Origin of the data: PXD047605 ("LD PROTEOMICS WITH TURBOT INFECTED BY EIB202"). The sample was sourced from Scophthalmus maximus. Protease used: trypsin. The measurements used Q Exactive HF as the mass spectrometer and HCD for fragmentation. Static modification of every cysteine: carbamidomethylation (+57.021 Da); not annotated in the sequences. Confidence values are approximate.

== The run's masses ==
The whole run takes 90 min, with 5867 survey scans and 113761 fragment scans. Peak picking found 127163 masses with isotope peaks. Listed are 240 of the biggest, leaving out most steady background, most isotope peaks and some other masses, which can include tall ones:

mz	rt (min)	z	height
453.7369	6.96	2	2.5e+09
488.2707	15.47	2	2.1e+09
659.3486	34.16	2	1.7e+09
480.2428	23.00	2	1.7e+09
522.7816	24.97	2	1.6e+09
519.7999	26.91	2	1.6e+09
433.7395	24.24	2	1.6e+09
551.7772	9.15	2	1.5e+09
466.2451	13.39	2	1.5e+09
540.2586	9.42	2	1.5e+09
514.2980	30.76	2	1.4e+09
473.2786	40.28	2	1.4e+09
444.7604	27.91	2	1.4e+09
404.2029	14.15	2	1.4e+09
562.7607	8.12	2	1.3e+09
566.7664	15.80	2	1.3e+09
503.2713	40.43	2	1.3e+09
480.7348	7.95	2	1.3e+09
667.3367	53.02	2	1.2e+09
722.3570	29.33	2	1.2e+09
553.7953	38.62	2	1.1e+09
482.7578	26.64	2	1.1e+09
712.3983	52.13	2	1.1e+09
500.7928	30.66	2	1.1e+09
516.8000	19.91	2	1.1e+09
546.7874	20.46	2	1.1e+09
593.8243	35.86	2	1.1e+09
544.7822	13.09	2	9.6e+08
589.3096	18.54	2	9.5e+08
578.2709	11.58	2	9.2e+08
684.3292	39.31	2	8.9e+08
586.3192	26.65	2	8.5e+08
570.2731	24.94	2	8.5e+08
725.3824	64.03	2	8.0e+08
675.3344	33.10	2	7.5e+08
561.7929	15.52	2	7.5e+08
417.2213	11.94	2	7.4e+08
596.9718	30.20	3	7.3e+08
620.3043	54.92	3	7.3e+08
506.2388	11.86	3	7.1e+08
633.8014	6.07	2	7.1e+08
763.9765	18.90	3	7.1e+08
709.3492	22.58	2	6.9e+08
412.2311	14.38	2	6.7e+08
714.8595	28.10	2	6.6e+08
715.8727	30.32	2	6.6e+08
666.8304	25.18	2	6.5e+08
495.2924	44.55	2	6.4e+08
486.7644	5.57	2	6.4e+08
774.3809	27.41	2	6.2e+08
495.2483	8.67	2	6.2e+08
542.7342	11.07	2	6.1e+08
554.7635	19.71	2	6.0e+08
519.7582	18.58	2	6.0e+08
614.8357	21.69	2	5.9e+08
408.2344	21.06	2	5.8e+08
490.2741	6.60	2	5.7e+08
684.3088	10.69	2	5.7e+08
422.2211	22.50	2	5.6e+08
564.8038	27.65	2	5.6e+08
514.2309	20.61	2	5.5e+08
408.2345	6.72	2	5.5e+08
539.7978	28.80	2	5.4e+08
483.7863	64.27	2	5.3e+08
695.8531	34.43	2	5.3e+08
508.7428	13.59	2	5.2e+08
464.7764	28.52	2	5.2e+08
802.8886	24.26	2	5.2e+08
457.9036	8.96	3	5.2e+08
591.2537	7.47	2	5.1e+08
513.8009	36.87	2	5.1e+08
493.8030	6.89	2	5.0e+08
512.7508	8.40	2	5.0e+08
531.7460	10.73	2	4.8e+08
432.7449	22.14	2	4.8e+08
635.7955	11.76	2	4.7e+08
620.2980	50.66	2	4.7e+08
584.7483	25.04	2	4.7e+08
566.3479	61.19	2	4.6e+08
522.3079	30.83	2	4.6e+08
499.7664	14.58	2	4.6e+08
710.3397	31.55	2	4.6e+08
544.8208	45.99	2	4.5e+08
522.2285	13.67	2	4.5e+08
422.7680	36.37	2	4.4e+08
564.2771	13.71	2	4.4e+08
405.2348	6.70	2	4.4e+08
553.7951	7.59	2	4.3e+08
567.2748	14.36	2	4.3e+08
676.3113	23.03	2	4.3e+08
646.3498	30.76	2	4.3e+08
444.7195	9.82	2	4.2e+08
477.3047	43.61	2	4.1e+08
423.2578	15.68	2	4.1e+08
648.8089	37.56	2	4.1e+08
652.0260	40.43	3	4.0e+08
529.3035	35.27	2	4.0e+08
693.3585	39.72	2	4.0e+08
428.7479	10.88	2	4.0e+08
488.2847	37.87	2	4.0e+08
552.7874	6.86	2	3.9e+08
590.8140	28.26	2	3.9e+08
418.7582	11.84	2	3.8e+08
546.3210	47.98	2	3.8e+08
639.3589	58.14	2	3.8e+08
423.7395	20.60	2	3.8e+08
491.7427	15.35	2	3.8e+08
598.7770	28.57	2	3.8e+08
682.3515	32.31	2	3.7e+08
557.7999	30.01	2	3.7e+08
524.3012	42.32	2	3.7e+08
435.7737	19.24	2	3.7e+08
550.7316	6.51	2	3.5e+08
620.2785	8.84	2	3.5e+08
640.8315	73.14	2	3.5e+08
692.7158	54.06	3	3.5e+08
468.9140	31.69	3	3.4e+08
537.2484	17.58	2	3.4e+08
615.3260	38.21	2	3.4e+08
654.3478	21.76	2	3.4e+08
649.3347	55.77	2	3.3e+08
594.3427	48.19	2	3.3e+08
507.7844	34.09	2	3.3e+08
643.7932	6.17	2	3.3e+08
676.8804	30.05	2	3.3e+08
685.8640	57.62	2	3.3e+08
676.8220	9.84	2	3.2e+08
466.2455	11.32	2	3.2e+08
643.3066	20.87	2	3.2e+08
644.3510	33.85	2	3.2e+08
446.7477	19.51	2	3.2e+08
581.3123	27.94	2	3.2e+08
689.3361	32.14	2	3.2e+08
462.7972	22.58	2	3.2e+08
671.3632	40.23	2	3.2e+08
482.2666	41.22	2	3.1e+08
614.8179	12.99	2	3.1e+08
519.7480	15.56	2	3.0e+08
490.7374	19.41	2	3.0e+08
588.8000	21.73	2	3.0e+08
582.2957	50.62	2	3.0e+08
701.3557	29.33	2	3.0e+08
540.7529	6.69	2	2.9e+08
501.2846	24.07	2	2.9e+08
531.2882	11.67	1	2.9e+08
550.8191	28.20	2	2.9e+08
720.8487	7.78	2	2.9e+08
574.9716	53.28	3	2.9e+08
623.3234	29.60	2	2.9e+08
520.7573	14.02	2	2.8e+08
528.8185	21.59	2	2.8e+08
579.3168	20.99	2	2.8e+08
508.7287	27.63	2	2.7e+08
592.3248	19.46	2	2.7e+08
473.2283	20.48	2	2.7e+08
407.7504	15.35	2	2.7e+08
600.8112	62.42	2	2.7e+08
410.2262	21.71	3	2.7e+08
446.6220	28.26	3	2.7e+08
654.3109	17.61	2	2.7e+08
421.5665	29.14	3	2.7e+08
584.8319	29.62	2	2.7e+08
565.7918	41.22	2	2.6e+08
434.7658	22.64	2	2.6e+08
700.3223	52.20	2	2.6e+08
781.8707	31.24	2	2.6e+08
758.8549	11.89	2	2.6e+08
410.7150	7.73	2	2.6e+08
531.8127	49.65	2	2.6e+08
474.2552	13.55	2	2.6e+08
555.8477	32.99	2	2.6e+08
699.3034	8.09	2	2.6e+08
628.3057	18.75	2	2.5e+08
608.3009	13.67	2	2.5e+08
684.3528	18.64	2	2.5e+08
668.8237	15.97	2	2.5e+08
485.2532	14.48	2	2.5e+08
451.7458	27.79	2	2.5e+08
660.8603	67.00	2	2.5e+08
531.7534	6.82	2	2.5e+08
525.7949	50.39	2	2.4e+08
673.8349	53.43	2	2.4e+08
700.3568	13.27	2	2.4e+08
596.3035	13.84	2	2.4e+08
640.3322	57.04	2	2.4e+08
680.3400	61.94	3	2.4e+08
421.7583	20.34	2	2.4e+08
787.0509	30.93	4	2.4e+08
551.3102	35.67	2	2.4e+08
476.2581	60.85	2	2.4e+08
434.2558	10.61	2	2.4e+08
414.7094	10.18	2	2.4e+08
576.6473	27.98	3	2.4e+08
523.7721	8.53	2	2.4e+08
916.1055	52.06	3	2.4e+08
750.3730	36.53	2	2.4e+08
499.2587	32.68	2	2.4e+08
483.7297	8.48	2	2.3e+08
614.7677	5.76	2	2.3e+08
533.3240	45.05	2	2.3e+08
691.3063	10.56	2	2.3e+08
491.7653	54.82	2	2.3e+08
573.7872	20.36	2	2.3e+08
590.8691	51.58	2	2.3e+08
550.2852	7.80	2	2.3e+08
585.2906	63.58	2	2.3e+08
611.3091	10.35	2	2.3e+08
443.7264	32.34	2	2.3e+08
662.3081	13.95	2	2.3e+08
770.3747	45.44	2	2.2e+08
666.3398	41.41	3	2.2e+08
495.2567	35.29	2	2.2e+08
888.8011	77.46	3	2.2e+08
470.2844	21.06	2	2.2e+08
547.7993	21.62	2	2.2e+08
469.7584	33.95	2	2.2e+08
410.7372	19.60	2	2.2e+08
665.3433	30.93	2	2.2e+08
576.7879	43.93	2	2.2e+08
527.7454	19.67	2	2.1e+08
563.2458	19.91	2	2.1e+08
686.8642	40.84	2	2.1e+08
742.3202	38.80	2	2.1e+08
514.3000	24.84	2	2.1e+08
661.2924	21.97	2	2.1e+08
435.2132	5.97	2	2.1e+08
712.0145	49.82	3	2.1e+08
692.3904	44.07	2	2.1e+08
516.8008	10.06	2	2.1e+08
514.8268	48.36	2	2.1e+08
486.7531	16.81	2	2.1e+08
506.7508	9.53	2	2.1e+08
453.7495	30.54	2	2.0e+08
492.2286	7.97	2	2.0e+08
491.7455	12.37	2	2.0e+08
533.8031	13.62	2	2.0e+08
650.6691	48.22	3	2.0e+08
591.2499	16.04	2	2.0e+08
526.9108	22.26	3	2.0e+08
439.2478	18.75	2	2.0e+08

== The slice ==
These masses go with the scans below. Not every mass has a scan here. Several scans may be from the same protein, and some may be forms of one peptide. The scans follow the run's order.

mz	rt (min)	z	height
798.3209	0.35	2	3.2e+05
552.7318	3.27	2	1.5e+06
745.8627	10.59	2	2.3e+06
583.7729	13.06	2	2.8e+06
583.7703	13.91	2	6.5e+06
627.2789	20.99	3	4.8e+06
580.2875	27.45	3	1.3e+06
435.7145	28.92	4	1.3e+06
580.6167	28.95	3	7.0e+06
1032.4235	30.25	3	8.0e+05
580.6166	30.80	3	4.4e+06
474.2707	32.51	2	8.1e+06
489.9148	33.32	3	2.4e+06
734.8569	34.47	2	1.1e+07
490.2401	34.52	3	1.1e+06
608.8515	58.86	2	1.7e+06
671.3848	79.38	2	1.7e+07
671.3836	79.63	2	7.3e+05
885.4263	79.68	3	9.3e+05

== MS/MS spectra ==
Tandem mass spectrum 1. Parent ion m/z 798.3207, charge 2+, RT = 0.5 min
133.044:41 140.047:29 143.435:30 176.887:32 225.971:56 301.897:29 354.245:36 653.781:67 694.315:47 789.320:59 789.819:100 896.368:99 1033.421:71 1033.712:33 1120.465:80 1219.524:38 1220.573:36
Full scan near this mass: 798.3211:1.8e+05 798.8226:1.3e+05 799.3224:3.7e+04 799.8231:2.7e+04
Top candidate: CESVSHSDSSSGSGGR - good
Source protein: EGF-like domain-containing protein (SMAX5B_014046, A0A2U9BGW7)
Fragment ions: [(133.044, "a1"), (653.781, "y14²⁺"), (694.315, "y8"), (789.320, "prec-H2O²⁺"), (789.819, "prec-NH3²⁺"), (896.368, "y10"), (1033.421, "y11"), (1120.465, "y12"), (1219.524, "y13")]

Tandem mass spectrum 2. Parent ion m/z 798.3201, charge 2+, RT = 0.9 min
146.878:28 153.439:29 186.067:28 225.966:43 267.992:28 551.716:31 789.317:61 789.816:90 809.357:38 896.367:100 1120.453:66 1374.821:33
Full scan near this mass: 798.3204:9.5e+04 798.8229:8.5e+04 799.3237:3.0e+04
Top candidate: CESVSHSDSSSGSGGR - tentative
Source protein: EGF-like domain-containing protein (SMAX5B_014046, A0A2U9BGW7), if the peptide is right
Fragment ions: [(789.317, "prec-H2O²⁺"), (789.816, "prec-NH3²⁺"), (896.367, "y10"), (1120.453, "y12")]

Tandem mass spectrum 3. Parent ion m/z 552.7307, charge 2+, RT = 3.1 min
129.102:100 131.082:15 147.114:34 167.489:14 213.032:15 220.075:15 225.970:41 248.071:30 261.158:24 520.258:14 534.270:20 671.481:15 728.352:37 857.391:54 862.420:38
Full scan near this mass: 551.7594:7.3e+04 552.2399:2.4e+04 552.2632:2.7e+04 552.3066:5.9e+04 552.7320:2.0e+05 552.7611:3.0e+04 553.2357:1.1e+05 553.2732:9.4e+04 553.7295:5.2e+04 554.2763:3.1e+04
Top candidate: SCEGHCLNK - firm
Source protein: EGF-like domain-containing protein (SMAX5B_014046, A0A2U9BGW7)
Fragment ions: [(129.102, "y1-H2O"), (147.114, "y1"), (220.075, "a2"), (248.071, "b2"), (261.158, "y2"), (534.270, "y4"), (728.352, "y6"), (857.391, "y7")]

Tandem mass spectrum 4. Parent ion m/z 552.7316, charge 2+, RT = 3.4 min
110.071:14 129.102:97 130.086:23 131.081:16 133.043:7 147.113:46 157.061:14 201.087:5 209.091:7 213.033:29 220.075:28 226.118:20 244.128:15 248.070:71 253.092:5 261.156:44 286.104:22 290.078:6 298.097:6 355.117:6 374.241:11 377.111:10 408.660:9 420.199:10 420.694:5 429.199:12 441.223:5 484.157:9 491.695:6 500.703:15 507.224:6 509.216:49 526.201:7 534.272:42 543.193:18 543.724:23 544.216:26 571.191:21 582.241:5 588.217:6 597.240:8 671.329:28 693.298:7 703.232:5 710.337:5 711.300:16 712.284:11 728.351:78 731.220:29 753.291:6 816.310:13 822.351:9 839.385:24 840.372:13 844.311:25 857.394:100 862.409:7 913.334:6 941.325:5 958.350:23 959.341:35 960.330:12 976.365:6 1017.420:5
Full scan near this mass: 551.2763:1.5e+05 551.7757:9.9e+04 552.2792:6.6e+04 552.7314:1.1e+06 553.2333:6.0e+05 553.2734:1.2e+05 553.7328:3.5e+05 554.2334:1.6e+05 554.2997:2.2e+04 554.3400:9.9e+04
Same precursor as scan 3 and at about the same time. Shared peaks include that scan's b2, y1, y2, y4, y6 and y7.
Top candidate: SCEGHCLNK - firm
Source protein: EGF-like domain-containing protein (SMAX5B_014046, A0A2U9BGW7)
Fragment ions: [(110.071, "imm H"), (129.102, "y1-H2O"), (130.086, "y1-NH3"), (133.043, "imm C(cam)"), (147.113, "y1"), (220.075, "a2"), (244.128, "y2-NH3"), (248.070, "b2"), (261.156, "y2"), (286.104, "b5²⁺"), (290.078, "internal-CE"), (298.097, "internal-HC"), (355.117, "internal-GHC"), (374.241, "y3"), (377.111, "b3"), (420.199, "y7-H2O²⁺"), (429.199, "y7²⁺"), (500.703, "y8-NH3²⁺"), (509.216, "y8²⁺"), (534.272, "y4"), (543.724, "prec-H2O²⁺"), (544.216, "prec-NH3²⁺"), (571.191, "b5"), (671.329, "y5"), (703.232, "a6"), (728.351, "y6"), (731.220, "b6"), (816.310, "a7"), (839.385, "y7-H2O"), (840.372, "y7-NH3"), (844.311, "b7"), (857.394, "y7"), (941.325, "b8-NH3"), (958.350, "b8"), (1017.420, "y8")]

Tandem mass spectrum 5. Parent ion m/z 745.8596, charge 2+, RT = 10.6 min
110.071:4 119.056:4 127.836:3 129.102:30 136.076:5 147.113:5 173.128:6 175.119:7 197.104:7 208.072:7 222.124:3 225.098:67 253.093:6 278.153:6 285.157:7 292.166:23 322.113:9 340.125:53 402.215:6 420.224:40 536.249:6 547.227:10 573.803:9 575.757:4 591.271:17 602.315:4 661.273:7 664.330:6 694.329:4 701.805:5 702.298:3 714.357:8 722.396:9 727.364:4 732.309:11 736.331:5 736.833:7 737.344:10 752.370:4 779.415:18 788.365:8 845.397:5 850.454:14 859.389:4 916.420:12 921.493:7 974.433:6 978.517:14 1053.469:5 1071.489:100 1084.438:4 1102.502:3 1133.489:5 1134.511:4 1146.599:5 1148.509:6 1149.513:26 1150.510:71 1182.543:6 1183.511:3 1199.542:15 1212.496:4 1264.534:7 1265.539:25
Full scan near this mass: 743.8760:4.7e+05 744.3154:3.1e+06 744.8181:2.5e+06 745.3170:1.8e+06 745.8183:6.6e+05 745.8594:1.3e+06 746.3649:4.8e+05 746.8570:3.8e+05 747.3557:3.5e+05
Top candidate: YKQPEIANPCDR - firm
Source protein: EGF-like domain-containing protein (SMAX5B_014046, A0A2U9BGW7)
Fragment ions: [(136.076, "imm Y"), (175.119, "y1"), (292.166, "b2"), (402.215, "b3-H2O"), (420.224, "b3"), (536.249, "y9²⁺"), (547.227, "y4"), (591.271, "y10-H2O²⁺"), (661.273, "y5"), (664.330, "y11²⁺"), (732.309, "y6"), (737.344, "prec-NH3²⁺"), (845.397, "y7"), (974.433, "y8"), (1053.469, "y9-H2O"), (1071.489, "y9"), (1199.542, "y10")]

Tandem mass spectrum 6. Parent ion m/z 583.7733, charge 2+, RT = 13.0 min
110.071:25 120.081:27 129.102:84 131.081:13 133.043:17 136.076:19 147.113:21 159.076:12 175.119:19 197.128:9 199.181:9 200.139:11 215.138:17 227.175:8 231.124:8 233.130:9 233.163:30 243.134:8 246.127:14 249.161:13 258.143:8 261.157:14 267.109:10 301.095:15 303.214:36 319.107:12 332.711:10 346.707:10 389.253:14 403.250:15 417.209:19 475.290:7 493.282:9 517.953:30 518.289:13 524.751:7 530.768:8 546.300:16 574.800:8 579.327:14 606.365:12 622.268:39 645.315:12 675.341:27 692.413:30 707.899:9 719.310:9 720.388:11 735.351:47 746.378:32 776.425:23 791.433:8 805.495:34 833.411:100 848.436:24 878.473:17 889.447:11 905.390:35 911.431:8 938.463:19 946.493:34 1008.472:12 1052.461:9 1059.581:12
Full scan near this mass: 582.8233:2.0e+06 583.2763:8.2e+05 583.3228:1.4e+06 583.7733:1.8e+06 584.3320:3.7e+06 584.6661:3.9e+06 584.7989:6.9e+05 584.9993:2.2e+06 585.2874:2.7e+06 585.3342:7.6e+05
Top candidate: GTCLLSEN[Deamidated]GSK - good
Source protein: EGF-like domain-containing protein (SMAX5B_014046, A0A2U9BGW7)
Fragment ions: [(129.102, "y1-H2O"), (131.081, "a2"), (133.043, "imm C(cam)"), (147.113, "y1"), (159.076, "b2"), (301.095, "b3-H2O"), (319.107, "b3"), (622.268, "y6"), (735.351, "y7"), (848.436, "y8"), (1008.472, "y9")]

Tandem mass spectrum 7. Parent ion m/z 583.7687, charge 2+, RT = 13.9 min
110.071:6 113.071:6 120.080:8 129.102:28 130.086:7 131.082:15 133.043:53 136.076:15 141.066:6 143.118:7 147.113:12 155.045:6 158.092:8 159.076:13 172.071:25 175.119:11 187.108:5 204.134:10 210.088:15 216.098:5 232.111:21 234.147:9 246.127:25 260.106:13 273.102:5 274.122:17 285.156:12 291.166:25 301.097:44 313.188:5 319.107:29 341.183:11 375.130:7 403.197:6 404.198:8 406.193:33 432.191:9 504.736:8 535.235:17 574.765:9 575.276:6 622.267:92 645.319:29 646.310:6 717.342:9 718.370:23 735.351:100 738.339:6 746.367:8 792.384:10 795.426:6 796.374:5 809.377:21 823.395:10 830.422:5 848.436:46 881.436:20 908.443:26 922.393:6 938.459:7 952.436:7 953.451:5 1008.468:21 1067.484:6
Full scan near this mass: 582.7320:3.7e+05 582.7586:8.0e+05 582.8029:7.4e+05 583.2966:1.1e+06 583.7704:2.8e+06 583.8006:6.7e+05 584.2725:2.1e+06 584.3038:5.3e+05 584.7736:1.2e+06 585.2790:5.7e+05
Same precursor as scan 6. The peaks in common include scan 6's b2, b3, y1, y6, y7, y8 and y9.
Top candidate: GTCLLSEN[Deamidated]GSK - firm
Source protein: EGF-like domain-containing protein (SMAX5B_014046, A0A2U9BGW7)
Fragment ions: [(129.102, "y1-H2O"), (130.086, "y1-NH3"), (131.082, "a2"), (133.043, "imm C(cam)"), (141.066, "b2-H2O"), (147.113, "y1"), (159.076, "b2"), (234.147, "y2"), (246.127, "internal-CL-CO"), (274.122, "internal-CL"), (291.166, "y3"), (301.097, "b3-H2O"), (319.107, "b3"), (404.198, "a4"), (406.193, "y4"), (432.191, "b4"), (504.736, "y9²⁺"), (535.235, "y5"), (574.765, "prec-H2O²⁺"), (622.267, "y6"), (717.342, "y7-H2O"), (735.351, "y7"), (830.422, "y8-H2O"), (848.436, "y8"), (1008.468, "y9")]

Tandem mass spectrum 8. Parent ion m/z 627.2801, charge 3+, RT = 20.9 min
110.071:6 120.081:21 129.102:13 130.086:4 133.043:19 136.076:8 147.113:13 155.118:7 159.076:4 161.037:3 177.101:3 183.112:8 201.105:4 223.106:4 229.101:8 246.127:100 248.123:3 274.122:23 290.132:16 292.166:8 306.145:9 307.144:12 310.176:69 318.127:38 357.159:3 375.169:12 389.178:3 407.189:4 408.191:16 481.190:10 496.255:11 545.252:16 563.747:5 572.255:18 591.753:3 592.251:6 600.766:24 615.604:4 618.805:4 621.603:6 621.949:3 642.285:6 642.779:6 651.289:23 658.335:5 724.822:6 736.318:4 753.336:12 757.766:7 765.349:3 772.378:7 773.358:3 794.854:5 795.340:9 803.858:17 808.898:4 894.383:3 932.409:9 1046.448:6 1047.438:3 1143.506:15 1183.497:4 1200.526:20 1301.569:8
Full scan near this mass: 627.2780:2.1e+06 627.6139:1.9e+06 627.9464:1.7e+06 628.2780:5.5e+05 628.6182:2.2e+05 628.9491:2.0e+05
Top candidate: CLTGFTGPNCNLHTCK - firm
Source protein: EGF-like domain-containing protein (SMAX5B_014046, A0A2U9BGW7)
Fragment ions: [(110.071, "imm H"), (120.081, "imm F"), (129.102, "y1-H2O"), (130.086, "y1-NH3"), (133.043, "a1"), (147.113, "y1"), (159.076, "internal-TG"), (246.127, "a2"), (274.122, "b2"), (306.145, "internal-TGF"), (307.144, "y2"), (357.159, "b3-H2O"), (375.169, "b3"), (408.191, "y3"), (545.252, "y4"), (563.747, "y9-NH3²⁺"), (572.255, "y9²⁺"), (592.251, "y10-NH3²⁺"), (600.766, "y10²⁺"), (621.603, "prec-NH3³⁺"), (642.285, "y11-H2O²⁺"), (642.779, "y11-NH3²⁺"), (651.289, "y11²⁺"), (658.335, "y5"), (724.822, "y12²⁺"), (736.318, "internal-PNCNLH"), (753.336, "y13²⁺"), (772.378, "y6"), (794.854, "y14-H2O²⁺"), (795.340, "y14-NH3²⁺"), (803.858, "y14²⁺"), (932.409, "y7"), (1046.448, "y8"), (1143.506, "y9"), (1183.497, "y10-NH3"), (1200.526, "y10"), (1301.569, "y11")]

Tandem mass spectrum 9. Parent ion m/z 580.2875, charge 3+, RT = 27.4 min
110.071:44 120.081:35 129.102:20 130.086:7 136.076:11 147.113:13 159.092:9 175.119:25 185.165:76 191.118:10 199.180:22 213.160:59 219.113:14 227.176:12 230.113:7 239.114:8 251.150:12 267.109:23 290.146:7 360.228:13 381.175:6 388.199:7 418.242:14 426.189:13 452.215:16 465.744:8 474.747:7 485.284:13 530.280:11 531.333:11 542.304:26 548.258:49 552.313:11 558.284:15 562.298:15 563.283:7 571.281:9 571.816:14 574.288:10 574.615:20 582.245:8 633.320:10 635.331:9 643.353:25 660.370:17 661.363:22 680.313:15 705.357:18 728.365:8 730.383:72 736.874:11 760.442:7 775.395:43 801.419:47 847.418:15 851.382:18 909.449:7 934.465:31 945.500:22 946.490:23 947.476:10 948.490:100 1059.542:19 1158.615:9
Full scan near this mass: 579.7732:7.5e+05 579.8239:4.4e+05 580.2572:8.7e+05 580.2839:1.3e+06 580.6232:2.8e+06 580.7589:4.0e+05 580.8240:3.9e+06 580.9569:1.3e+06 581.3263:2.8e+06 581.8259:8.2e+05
Top candidate: HEWQVNGLDELKDR - firm
Source protein: Cofilin 1 (cfl1, A0A8D3B268)
Fragment ions: [(110.071, "imm H"), (159.092, "imm W"), (175.119, "y1"), (239.114, "a2"), (267.109, "b2"), (290.146, "y2"), (388.199, "y6²⁺"), (418.242, "y3"), (426.189, "b7²⁺"), (530.280, "y9²⁺"), (531.333, "y4"), (574.288, "prec-H2O³⁺"), (574.615, "prec-NH3³⁺"), (635.331, "y11-NH3²⁺"), (660.370, "y5"), (680.313, "b5"), (728.365, "y12-NH3²⁺"), (736.874, "y12²⁺"), (775.395, "y6"), (851.382, "b7"), (945.500, "y8"), (1059.542, "y9"), (1158.615, "y10")]

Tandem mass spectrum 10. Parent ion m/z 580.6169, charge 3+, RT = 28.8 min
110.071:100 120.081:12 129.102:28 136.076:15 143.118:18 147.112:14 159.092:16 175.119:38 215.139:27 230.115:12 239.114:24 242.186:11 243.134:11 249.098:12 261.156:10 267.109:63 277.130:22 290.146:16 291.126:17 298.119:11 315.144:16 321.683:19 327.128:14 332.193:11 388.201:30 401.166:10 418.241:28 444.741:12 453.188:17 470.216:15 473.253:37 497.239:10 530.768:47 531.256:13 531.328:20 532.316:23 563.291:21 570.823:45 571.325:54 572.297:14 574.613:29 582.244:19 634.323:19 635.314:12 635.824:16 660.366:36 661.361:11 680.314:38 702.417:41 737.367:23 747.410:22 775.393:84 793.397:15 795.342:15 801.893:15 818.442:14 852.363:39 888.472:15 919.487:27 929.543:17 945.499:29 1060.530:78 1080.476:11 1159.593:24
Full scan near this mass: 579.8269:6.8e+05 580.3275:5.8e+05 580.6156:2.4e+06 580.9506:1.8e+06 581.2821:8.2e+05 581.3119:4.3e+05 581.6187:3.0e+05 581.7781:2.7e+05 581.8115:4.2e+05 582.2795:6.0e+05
Compared with scan 9, the neutral mass is about 0.99 Da heavier. The peaks in common include that scan's y1, y2, y3, y4, y5, y6, y6²⁺ and y8. Shifted by that mass, divided by the ion's charge: that scan's b7 to 852.363, y9 to 1060.530, y9²⁺ to 530.768, y10 to 1159.593, y12²⁺ to 737.367.
Top candidate: HEWQVN[Deamidated]GLDELKDR - firm
Source protein: Cofilin 1 (cfl1, A0A8D3B268)
Fragment ions: [(110.071, "imm H"), (159.092, "imm W"), (175.119, "y1"), (215.139, "internal-EL-CO"), (239.114, "a2"), (242.186, "internal-LK"), (243.134, "internal-EL"), (249.098, "b2-H2O"), (267.109, "b2"), (290.146, "y2"), (291.126, "b4²⁺"), (315.144, "internal-WQ"), (321.683, "y5-H2O²⁺"), (388.201, "y6²⁺"), (401.166, "internal-N[Deamidated]GLD"), (418.241, "y3"), (444.741, "y7²⁺"), (453.188, "b3"), (473.253, "y8²⁺"), (530.768, "y9²⁺"), (531.328, "y4"), (574.613, "prec-H2O³⁺"), (635.824, "y11-NH3²⁺"), (660.366, "y5"), (680.314, "b5"), (737.367, "y12²⁺"), (775.393, "y6"), (795.342, "b6"), (801.893, "y13²⁺"), (852.363, "b7"), (888.472, "y7"), (945.499, "y8"), (1060.530, "y9"), (1080.476, "b9"), (1159.593, "y10")]

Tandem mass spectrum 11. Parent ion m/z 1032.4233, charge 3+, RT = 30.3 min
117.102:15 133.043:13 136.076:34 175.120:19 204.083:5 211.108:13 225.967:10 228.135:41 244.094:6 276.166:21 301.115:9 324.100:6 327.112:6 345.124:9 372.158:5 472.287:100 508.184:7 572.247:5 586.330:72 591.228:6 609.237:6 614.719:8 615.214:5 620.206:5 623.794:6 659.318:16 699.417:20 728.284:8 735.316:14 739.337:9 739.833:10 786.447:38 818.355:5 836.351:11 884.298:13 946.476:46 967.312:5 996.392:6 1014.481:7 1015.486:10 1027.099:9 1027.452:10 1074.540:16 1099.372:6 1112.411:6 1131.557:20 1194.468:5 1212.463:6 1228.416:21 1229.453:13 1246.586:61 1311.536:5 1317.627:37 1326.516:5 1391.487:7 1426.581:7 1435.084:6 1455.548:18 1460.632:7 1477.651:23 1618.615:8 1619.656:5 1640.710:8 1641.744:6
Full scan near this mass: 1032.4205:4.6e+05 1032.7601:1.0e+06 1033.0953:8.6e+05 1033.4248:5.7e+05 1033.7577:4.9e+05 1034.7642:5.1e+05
Top candidate: VQPSCYTCDTNEYCAN[Deamidated]GQCSINPVTR - firm
Source protein: EGF-like domain-containing protein (SMAX5B_014046, A0A2U9BGW7)
Fragment ions: [(133.043, "imm C(cam)"), (136.076, "imm Y"), (175.120, "y1"), (211.108, "b2-NH3"), (228.135, "b2"), (244.094, "internal-NE"), (276.166, "y2"), (301.115, "internal-N[Deamidated]GQ"), (324.100, "internal-CY"), (327.112, "internal-PSC-H2O"), (345.124, "internal-PSC"), (472.287, "y4"), (508.184, "internal-PSCY"), (572.247, "b5"), (586.330, "y5"), (609.237, "internal-PSCYT"), (623.794, "y11²⁺"), (659.318, "y12²⁺"), (699.417, "y6"), (735.316, "b6"), (739.337, "y13²⁺"), (739.833, "y13²⁺ M+1"), (786.447, "y7"), (818.355, "b7-H2O"), (836.351, "b7"), (946.476, "y8"), (996.392, "b8"), (1074.540, "y9"), (1131.557, "y10"), (1194.468, "b10-H2O"), (1212.463, "b10"), (1246.586, "y11"), (1317.627, "y12"), (1326.516, "b11"), (1455.548, "b12"), (1460.632, "y13-NH3"), (1477.651, "y13"), (1618.615, "b13"), (1640.710, "y14")]

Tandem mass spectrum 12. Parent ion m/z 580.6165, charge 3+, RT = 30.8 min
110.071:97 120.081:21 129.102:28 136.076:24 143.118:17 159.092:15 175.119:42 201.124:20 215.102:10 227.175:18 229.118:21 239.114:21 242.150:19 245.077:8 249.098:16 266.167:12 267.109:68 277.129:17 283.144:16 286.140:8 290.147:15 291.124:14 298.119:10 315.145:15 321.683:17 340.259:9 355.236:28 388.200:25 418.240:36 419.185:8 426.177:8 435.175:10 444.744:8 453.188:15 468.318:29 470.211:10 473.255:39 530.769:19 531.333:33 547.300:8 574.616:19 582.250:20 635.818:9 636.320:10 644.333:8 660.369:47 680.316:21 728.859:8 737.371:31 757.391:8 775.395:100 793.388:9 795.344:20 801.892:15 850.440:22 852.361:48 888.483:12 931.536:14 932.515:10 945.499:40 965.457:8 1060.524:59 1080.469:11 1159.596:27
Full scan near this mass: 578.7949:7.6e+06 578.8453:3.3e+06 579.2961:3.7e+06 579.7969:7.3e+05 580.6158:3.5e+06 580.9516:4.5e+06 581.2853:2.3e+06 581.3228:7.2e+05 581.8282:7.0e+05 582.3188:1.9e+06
The same precursor as scan 10, but 2 min later. The peaks in common include that scan's y7²⁺, y8, y8²⁺, y9, y9²⁺, y10, y12²⁺ and y13²⁺.
Top candidate: HEWQVN[Deamidated]GLDELKDR - firm
Source protein: Cofilin 1 (cfl1, A0A8D3B268)
Fragment ions: [(110.071, "imm H"), (159.092, "imm W"), (175.119, "y1"), (201.124, "internal-LD-CO"), (215.102, "internal-VN[Deamidated]"), (229.118, "internal-LD"), (239.114, "a2"), (245.077, "internal-DE"), (249.098, "b2-H2O"), (266.167, "y4²⁺"), (267.109, "b2"), (286.140, "internal-N[Deamidated]GL"), (290.147, "y2"), (291.124, "b4²⁺"), (315.145, "internal-WQ"), (321.683, "y5-H2O²⁺"), (388.200, "y6²⁺"), (418.240, "y3"), (435.175, "b3-H2O"), (444.744, "y7²⁺"), (453.188, "b3"), (473.255, "y8²⁺"), (530.769, "y9²⁺"), (531.333, "y4"), (574.616, "prec-H2O³⁺"), (635.818, "y11-NH3²⁺"), (636.320, "y11-NH3²⁺ M+1"), (644.333, "y11²⁺"), (660.369, "y5"), (680.316, "b5"), (728.859, "y12-NH3²⁺"), (737.371, "y12²⁺"), (757.391, "y6-H2O"), (775.395, "y6"), (793.388, "y13-NH3²⁺"), (795.344, "b6"), (801.892, "y13²⁺"), (852.361, "b7"), (888.483, "y7"), (945.499, "y8"), (965.457, "b8"), (1060.524, "y9"), (1080.469, "b9"), (1159.596, "y10")]

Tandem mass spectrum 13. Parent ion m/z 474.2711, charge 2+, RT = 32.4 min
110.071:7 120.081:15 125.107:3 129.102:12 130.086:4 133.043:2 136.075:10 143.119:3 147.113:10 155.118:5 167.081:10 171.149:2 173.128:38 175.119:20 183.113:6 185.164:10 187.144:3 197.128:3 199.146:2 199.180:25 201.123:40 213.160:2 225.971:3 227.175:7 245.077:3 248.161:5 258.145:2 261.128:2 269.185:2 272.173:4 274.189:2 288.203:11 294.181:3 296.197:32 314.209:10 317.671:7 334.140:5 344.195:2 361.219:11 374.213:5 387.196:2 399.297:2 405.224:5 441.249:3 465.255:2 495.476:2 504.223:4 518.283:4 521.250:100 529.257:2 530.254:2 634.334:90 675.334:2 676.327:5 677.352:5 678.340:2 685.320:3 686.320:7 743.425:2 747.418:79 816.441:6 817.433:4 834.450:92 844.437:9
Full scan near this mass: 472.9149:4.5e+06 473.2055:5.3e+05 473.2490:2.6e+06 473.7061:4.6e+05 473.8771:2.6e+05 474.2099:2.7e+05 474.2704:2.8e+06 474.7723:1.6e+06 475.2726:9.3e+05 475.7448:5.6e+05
Top candidate: LSLICSVR - firm
Source protein: EGF-like domain-containing protein (SMAX5B_014046, A0A2U9BGW7)
Fragment ions: [(133.043, "imm C(cam)"), (173.128, "a2"), (175.119, "y1"), (183.113, "b2-H2O"), (199.180, "internal-LI-CO"), (201.123, "b2"), (227.175, "internal-LI"), (261.128, "y4²⁺"), (274.189, "y2"), (296.197, "b3-H2O"), (314.209, "b3"), (317.671, "y5²⁺"), (344.195, "y3-NH3"), (361.219, "y3"), (374.213, "y6²⁺"), (504.223, "y4-NH3"), (521.250, "y4"), (634.334, "y5"), (747.418, "y6"), (816.441, "y7-H2O"), (834.450, "y7")]

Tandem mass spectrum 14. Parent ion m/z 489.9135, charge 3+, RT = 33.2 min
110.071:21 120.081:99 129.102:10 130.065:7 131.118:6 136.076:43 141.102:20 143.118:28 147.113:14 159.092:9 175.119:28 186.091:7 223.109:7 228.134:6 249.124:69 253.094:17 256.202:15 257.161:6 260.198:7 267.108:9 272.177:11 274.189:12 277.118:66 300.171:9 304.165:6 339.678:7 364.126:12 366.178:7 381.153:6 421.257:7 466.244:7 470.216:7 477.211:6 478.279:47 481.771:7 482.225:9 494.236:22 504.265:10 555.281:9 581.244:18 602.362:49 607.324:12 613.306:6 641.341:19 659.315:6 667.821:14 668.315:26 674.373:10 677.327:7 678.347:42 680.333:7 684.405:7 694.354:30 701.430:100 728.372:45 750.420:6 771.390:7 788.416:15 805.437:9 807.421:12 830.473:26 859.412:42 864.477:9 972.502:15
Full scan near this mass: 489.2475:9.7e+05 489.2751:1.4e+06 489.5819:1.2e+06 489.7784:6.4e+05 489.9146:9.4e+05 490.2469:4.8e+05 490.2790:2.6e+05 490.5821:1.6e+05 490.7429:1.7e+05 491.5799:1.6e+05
Against scan 9, this peptide measures about 271.12 Da lighter. Recurring here: scan 9's b2. Shifted by that mass: that scan's y6 to 504.265 (y4 here), y8 to 674.373 (y6 here), y9 to 788.416 (y7 here).
Top candidate: HEWQVNGLDELK - good
Source protein: Cofilin 1 (cfl1, A0A8D3B268)
Fragment ions: [(110.071, "imm H"), (129.102, "y1-H2O"), (147.113, "y1"), (159.092, "imm W"), (260.198, "y2"), (267.108, "b2"), (300.171, "y5-H2O²⁺"), (504.265, "y4"), (581.244, "b4"), (674.373, "y6"), (771.390, "y7-NH3"), (788.416, "y7")]
Looks chimeric with: IQDHIMSYGFVR/3 at m/z 489.25, with y1 175.119, y2 274.189, y3 421.257, y4 478.279, b4 494.236, b5 607.324, y5 641.341, y6 728.372, y7 859.412, y8 972.502

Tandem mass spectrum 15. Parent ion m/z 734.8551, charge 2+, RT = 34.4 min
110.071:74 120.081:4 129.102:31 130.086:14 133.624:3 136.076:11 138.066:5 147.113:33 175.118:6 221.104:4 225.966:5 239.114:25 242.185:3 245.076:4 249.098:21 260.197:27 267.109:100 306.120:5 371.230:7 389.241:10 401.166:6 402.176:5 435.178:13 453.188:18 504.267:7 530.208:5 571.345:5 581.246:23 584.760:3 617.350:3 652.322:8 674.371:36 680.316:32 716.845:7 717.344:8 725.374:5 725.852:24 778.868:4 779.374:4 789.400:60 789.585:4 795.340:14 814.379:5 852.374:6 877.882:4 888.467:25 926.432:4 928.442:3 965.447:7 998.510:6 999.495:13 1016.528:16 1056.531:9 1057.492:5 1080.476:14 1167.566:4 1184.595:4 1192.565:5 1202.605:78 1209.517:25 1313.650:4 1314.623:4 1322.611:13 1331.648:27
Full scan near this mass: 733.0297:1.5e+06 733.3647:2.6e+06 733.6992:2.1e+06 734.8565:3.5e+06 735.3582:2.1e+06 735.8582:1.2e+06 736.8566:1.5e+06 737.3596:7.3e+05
Compared with scan 14, the neutral mass is about 0.98 Da heavier. The peaks in common include scan 14's b2, b4, y1, y2, y4 and y6. Moved by the same mass: that scan's y7 to 789.400.
Top candidate: HEWQVN[Deamidated]GLDELK - firm
Source protein: Cofilin 1 (cfl1, A0A8D3B268)
Fragment ions: [(110.071, "imm H"), (129.102, "y1-H2O"), (130.086, "y1-NH3"), (147.113, "y1"), (239.114, "a2"), (242.185, "y2-H2O"), (245.076, "internal-DE"), (249.098, "b2-H2O"), (260.197, "y2"), (267.109, "b2"), (371.230, "y3-H2O"), (389.241, "y3"), (401.166, "internal-N[Deamidated]GLD"), (435.178, "b3-H2O"), (453.188, "b3"), (504.267, "y4"), (581.246, "b4"), (617.350, "y5"), (652.322, "a5"), (674.371, "y6"), (680.316, "b5"), (725.852, "prec-H2O²⁺"), (789.400, "y7"), (795.340, "b6"), (888.467, "y8"), (965.447, "b8"), (998.510, "y9-H2O"), (999.495, "y9-NH3"), (1016.528, "y9"), (1080.476, "b9"), (1184.595, "y10-H2O"), (1202.605, "y10"), (1209.517, "b10"), (1314.623, "y11-NH3"), (1322.611, "b11"), (1331.648, "y11")]

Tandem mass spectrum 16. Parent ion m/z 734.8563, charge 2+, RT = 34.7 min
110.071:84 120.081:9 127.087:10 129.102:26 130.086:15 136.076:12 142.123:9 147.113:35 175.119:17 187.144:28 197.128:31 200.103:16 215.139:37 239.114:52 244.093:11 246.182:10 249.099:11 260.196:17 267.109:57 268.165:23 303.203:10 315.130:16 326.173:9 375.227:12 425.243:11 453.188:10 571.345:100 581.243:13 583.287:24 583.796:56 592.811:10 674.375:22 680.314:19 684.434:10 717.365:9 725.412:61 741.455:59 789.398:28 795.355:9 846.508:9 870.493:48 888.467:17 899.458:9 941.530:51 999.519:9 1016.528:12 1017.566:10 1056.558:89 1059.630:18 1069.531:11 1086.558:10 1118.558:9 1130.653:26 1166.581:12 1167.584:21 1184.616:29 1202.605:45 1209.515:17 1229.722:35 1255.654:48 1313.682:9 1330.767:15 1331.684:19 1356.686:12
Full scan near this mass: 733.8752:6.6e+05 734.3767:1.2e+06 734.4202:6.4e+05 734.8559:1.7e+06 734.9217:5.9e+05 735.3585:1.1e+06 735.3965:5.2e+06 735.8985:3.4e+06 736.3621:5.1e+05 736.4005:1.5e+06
The same precursor as scan 15 and at about the same time. Recurring here: scan 15's b10, y1, y2, y6, y7, y8, y9 and y10.
Top candidate: HEWQVN[Deamidated]GLDELK - firm
Source protein: Cofilin 1 (cfl1, A0A8D3B268)
Fragment ions: [(110.071, "imm H"), (129.102, "y1-H2O"), (130.086, "y1-NH3"), (147.113, "y1"), (239.114, "a2"), (249.099, "b2-H2O"), (260.196, "y2"), (267.109, "b2"), (453.188, "b3"), (581.243, "b4"), (674.375, "y6"), (680.314, "b5"), (789.398, "y7"), (888.467, "y8"), (1016.528, "y9"), (1202.605, "y10"), (1209.515, "b10")]

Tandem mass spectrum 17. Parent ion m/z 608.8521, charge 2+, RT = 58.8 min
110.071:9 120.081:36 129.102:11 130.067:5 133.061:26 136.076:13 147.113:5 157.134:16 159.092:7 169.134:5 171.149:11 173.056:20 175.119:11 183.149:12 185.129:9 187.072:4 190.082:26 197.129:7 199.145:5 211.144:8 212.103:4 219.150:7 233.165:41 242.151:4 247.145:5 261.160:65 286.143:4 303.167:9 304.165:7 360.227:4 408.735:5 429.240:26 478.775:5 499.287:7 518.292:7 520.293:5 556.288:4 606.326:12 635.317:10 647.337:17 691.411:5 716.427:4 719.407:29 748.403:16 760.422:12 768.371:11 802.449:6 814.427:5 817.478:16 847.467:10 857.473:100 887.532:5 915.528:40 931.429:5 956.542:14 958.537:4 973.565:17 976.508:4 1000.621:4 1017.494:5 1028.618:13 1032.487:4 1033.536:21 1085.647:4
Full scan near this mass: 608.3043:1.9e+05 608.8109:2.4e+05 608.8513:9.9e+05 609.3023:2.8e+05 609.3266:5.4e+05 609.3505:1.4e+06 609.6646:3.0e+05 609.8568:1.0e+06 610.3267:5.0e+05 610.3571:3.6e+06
Top candidate: FLVPIETIER - firm
Source protein: Endonuclease (F2P81_025121, A0A6A4RQS3)
Fragment ions: [(120.081, "imm F"), (169.134, "internal-VP-CO"), (175.119, "y1"), (183.149, "internal-PI-CO"), (197.129, "internal-VP"), (211.144, "internal-PI"), (233.165, "a2"), (261.160, "b2"), (304.165, "y2"), (360.227, "b3"), (429.240, "y7²⁺"), (478.775, "y8²⁺"), (518.292, "y4"), (647.337, "y5"), (760.422, "y6"), (857.473, "y7"), (956.542, "y8")]

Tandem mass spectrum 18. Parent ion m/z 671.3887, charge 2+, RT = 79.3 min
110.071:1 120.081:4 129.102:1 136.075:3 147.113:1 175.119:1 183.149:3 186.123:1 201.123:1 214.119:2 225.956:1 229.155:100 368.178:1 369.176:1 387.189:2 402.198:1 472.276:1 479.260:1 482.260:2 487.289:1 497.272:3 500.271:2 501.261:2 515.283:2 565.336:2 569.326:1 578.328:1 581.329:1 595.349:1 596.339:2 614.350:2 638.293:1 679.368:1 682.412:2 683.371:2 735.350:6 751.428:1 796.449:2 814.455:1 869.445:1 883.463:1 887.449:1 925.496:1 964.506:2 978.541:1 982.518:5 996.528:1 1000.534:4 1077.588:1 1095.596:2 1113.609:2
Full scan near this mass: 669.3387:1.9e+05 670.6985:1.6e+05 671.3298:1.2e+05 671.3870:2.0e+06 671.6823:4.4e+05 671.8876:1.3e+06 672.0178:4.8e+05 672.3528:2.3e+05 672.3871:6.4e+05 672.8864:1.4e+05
Top candidate: LGGTSVVSLEGLPI - good
Source protein: Cofilin 1 (cfl1, A0A8D3B268)
Fragment ions: [(201.123, "internal-SL"), (229.155, "y2"), (387.189, "internal-SLEG"), (487.289, "a6"), (497.272, "b6-H2O"), (515.283, "b6"), (596.339, "b7-H2O"), (614.350, "b7"), (683.371, "b8-H2O"), (796.449, "b9-H2O"), (814.455, "b9"), (925.496, "b10-H2O"), (982.518, "b11-H2O"), (1000.534, "b11"), (1095.596, "b12-H2O"), (1113.609, "b12")]

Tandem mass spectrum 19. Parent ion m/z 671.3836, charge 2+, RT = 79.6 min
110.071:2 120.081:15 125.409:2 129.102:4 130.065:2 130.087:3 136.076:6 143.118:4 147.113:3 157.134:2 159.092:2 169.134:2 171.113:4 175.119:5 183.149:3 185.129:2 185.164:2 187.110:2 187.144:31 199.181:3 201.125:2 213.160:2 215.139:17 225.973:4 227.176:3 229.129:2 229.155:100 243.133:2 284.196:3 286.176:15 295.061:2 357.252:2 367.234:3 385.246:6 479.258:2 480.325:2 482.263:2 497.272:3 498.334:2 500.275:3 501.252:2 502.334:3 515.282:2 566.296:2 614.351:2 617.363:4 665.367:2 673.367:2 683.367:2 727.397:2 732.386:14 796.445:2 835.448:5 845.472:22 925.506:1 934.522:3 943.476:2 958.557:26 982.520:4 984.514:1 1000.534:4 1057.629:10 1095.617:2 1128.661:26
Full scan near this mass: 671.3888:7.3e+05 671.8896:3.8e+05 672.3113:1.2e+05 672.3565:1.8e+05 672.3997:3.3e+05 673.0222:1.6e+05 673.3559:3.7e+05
Same precursor as scan 18 and at about the same time. Recurring here: that scan's b6, b7, b11 and y2.
Top candidate: LGGTSVVSLEGLPI - good
Source protein: Cofilin 1 (cfl1, A0A8D3B268)
Fragment ions: [(143.118, "a2"), (171.113, "b2"), (229.155, "y2"), (286.176, "internal-SVV"), (497.272, "b6-H2O"), (515.282, "b6"), (614.351, "b7"), (683.367, "b8-H2O"), (925.506, "b10-H2O"), (982.520, "b11-H2O"), (1000.534, "b11")]

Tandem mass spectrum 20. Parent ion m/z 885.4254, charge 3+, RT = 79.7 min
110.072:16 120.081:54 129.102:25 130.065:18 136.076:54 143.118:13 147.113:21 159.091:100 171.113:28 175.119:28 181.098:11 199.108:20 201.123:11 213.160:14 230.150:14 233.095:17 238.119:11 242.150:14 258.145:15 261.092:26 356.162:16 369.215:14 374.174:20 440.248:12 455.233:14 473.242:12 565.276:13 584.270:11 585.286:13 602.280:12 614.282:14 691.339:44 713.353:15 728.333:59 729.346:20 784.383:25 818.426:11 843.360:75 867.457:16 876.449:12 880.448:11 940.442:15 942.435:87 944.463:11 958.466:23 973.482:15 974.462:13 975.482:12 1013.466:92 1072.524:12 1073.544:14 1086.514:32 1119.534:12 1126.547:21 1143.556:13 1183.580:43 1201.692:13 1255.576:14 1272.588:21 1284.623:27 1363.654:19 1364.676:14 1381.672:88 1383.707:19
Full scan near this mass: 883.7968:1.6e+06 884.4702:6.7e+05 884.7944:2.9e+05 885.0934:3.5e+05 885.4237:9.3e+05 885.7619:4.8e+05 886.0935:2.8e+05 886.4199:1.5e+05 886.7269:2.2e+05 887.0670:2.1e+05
Top candidate: EMLVEENLQWPTGLAVDYFNER selected as M+1 - firm
Source protein: EGF-like domain-containing protein (SMAX5B_014046, A0A2U9BGW7)
Fragment ions: [(120.081, "imm F"), (136.076, "imm Y"), (143.118, "internal-GL-CO"), (159.091, "imm W"), (171.113, "internal-GL"), (175.119, "y1"), (181.098, "internal-PT-H2O"), (199.108, "internal-PT"), (213.160, "internal-LV"), (233.095, "a2"), (242.150, "internal-LQ"), (261.092, "b2"), (356.162, "b3-H2O"), (369.215, "internal-PTGL"), (374.174, "b3"), (440.248, "internal-PTGLA"), (455.233, "b4-H2O"), (473.242, "b4"), (565.276, "y4"), (584.270, "b5-H2O"), (602.280, "b5"), (691.339, "y12²⁺"), (728.333, "y5"), (784.383, "y13²⁺"), (843.360, "y6"), (940.442, "b8-H2O"), (942.435, "y7"), (958.466, "b8"), (1013.466, "y8"), (1086.514, "b9"), (1126.547, "y9"), (1183.580, "y10"), (1255.576, "b10-NH3"), (1272.588, "b10"), (1284.623, "y11"), (1363.654, "y12-H2O"), (1381.672, "y12")]

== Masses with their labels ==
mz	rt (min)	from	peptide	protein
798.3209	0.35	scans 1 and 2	CESVSHSDSSSGSGGR	EGF-like domain-containing protein (A0A2U9BGW7)
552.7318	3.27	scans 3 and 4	SCEGHCLNK	EGF-like domain-containing protein (A0A2U9BGW7)
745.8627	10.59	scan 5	YKQPEIANPCDR	EGF-like domain-containing protein (A0A2U9BGW7)
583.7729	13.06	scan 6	GTCLLSEN[Deamidated]GSK	EGF-like domain-containing protein (A0A2U9BGW7)
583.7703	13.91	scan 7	GTCLLSEN[Deamidated]GSK	EGF-like domain-containing protein (A0A2U9BGW7)
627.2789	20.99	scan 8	CLTGFTGPNCNLHTCK	EGF-like domain-containing protein (A0A2U9BGW7)
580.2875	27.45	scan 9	HEWQVNGLDELKDR	cfl1
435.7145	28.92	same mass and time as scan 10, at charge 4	HEWQVN[Deamidated]GLDELKDR	cfl1
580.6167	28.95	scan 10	HEWQVN[Deamidated]GLDELKDR	cfl1
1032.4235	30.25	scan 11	VQPSCYTCDTNEYCAN[Deamidated]GQCSINPVTR	EGF-like domain-containing protein (A0A2U9BGW7)
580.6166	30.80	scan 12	HEWQVN[Deamidated]GLDELKDR	cfl1
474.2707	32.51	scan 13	LSLICSVR	EGF-like domain-containing protein (A0A2U9BGW7)
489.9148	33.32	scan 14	HEWQVNGLDELK	cfl1
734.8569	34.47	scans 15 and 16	HEWQVN[Deamidated]GLDELK	cfl1
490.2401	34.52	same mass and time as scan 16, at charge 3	HEWQVN[Deamidated]GLDELK	cfl1
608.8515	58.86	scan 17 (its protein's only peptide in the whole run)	FLVPIETIER	Endonuclease (A0A6A4RQS3) (rests on one peptide)
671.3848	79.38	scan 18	LGGTSVVSLEGLPI	cfl1
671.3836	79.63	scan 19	LGGTSVVSLEGLPI	cfl1
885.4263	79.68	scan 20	EMLVEENLQWPTGLAVDYFNER selected as M+1	EGF-like domain-containing protein (A0A2U9BGW7)

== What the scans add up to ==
- Scans 1, 3, 4, 5, 6, 7, 8, 11, 13 and 20: 8 peptides of EGF-like domain-containing protein (SMAX5B_014046, A0A2U9BGW7). These scans cover residues 3888-3909, 3917-3924, 3994-4005, 4110-4125, 4159-4178, 4224-4249 and 4264-4279 of its 4417 residues. Scan 2 may belong here too.
- Scans 9, 10, 12, 14, 15, 16, 18 and 19: 3 peptides of Cofilin 1 (cfl1, A0A8D3B268). These scans cover residues 155-168 and 175-188 of its 188 residues.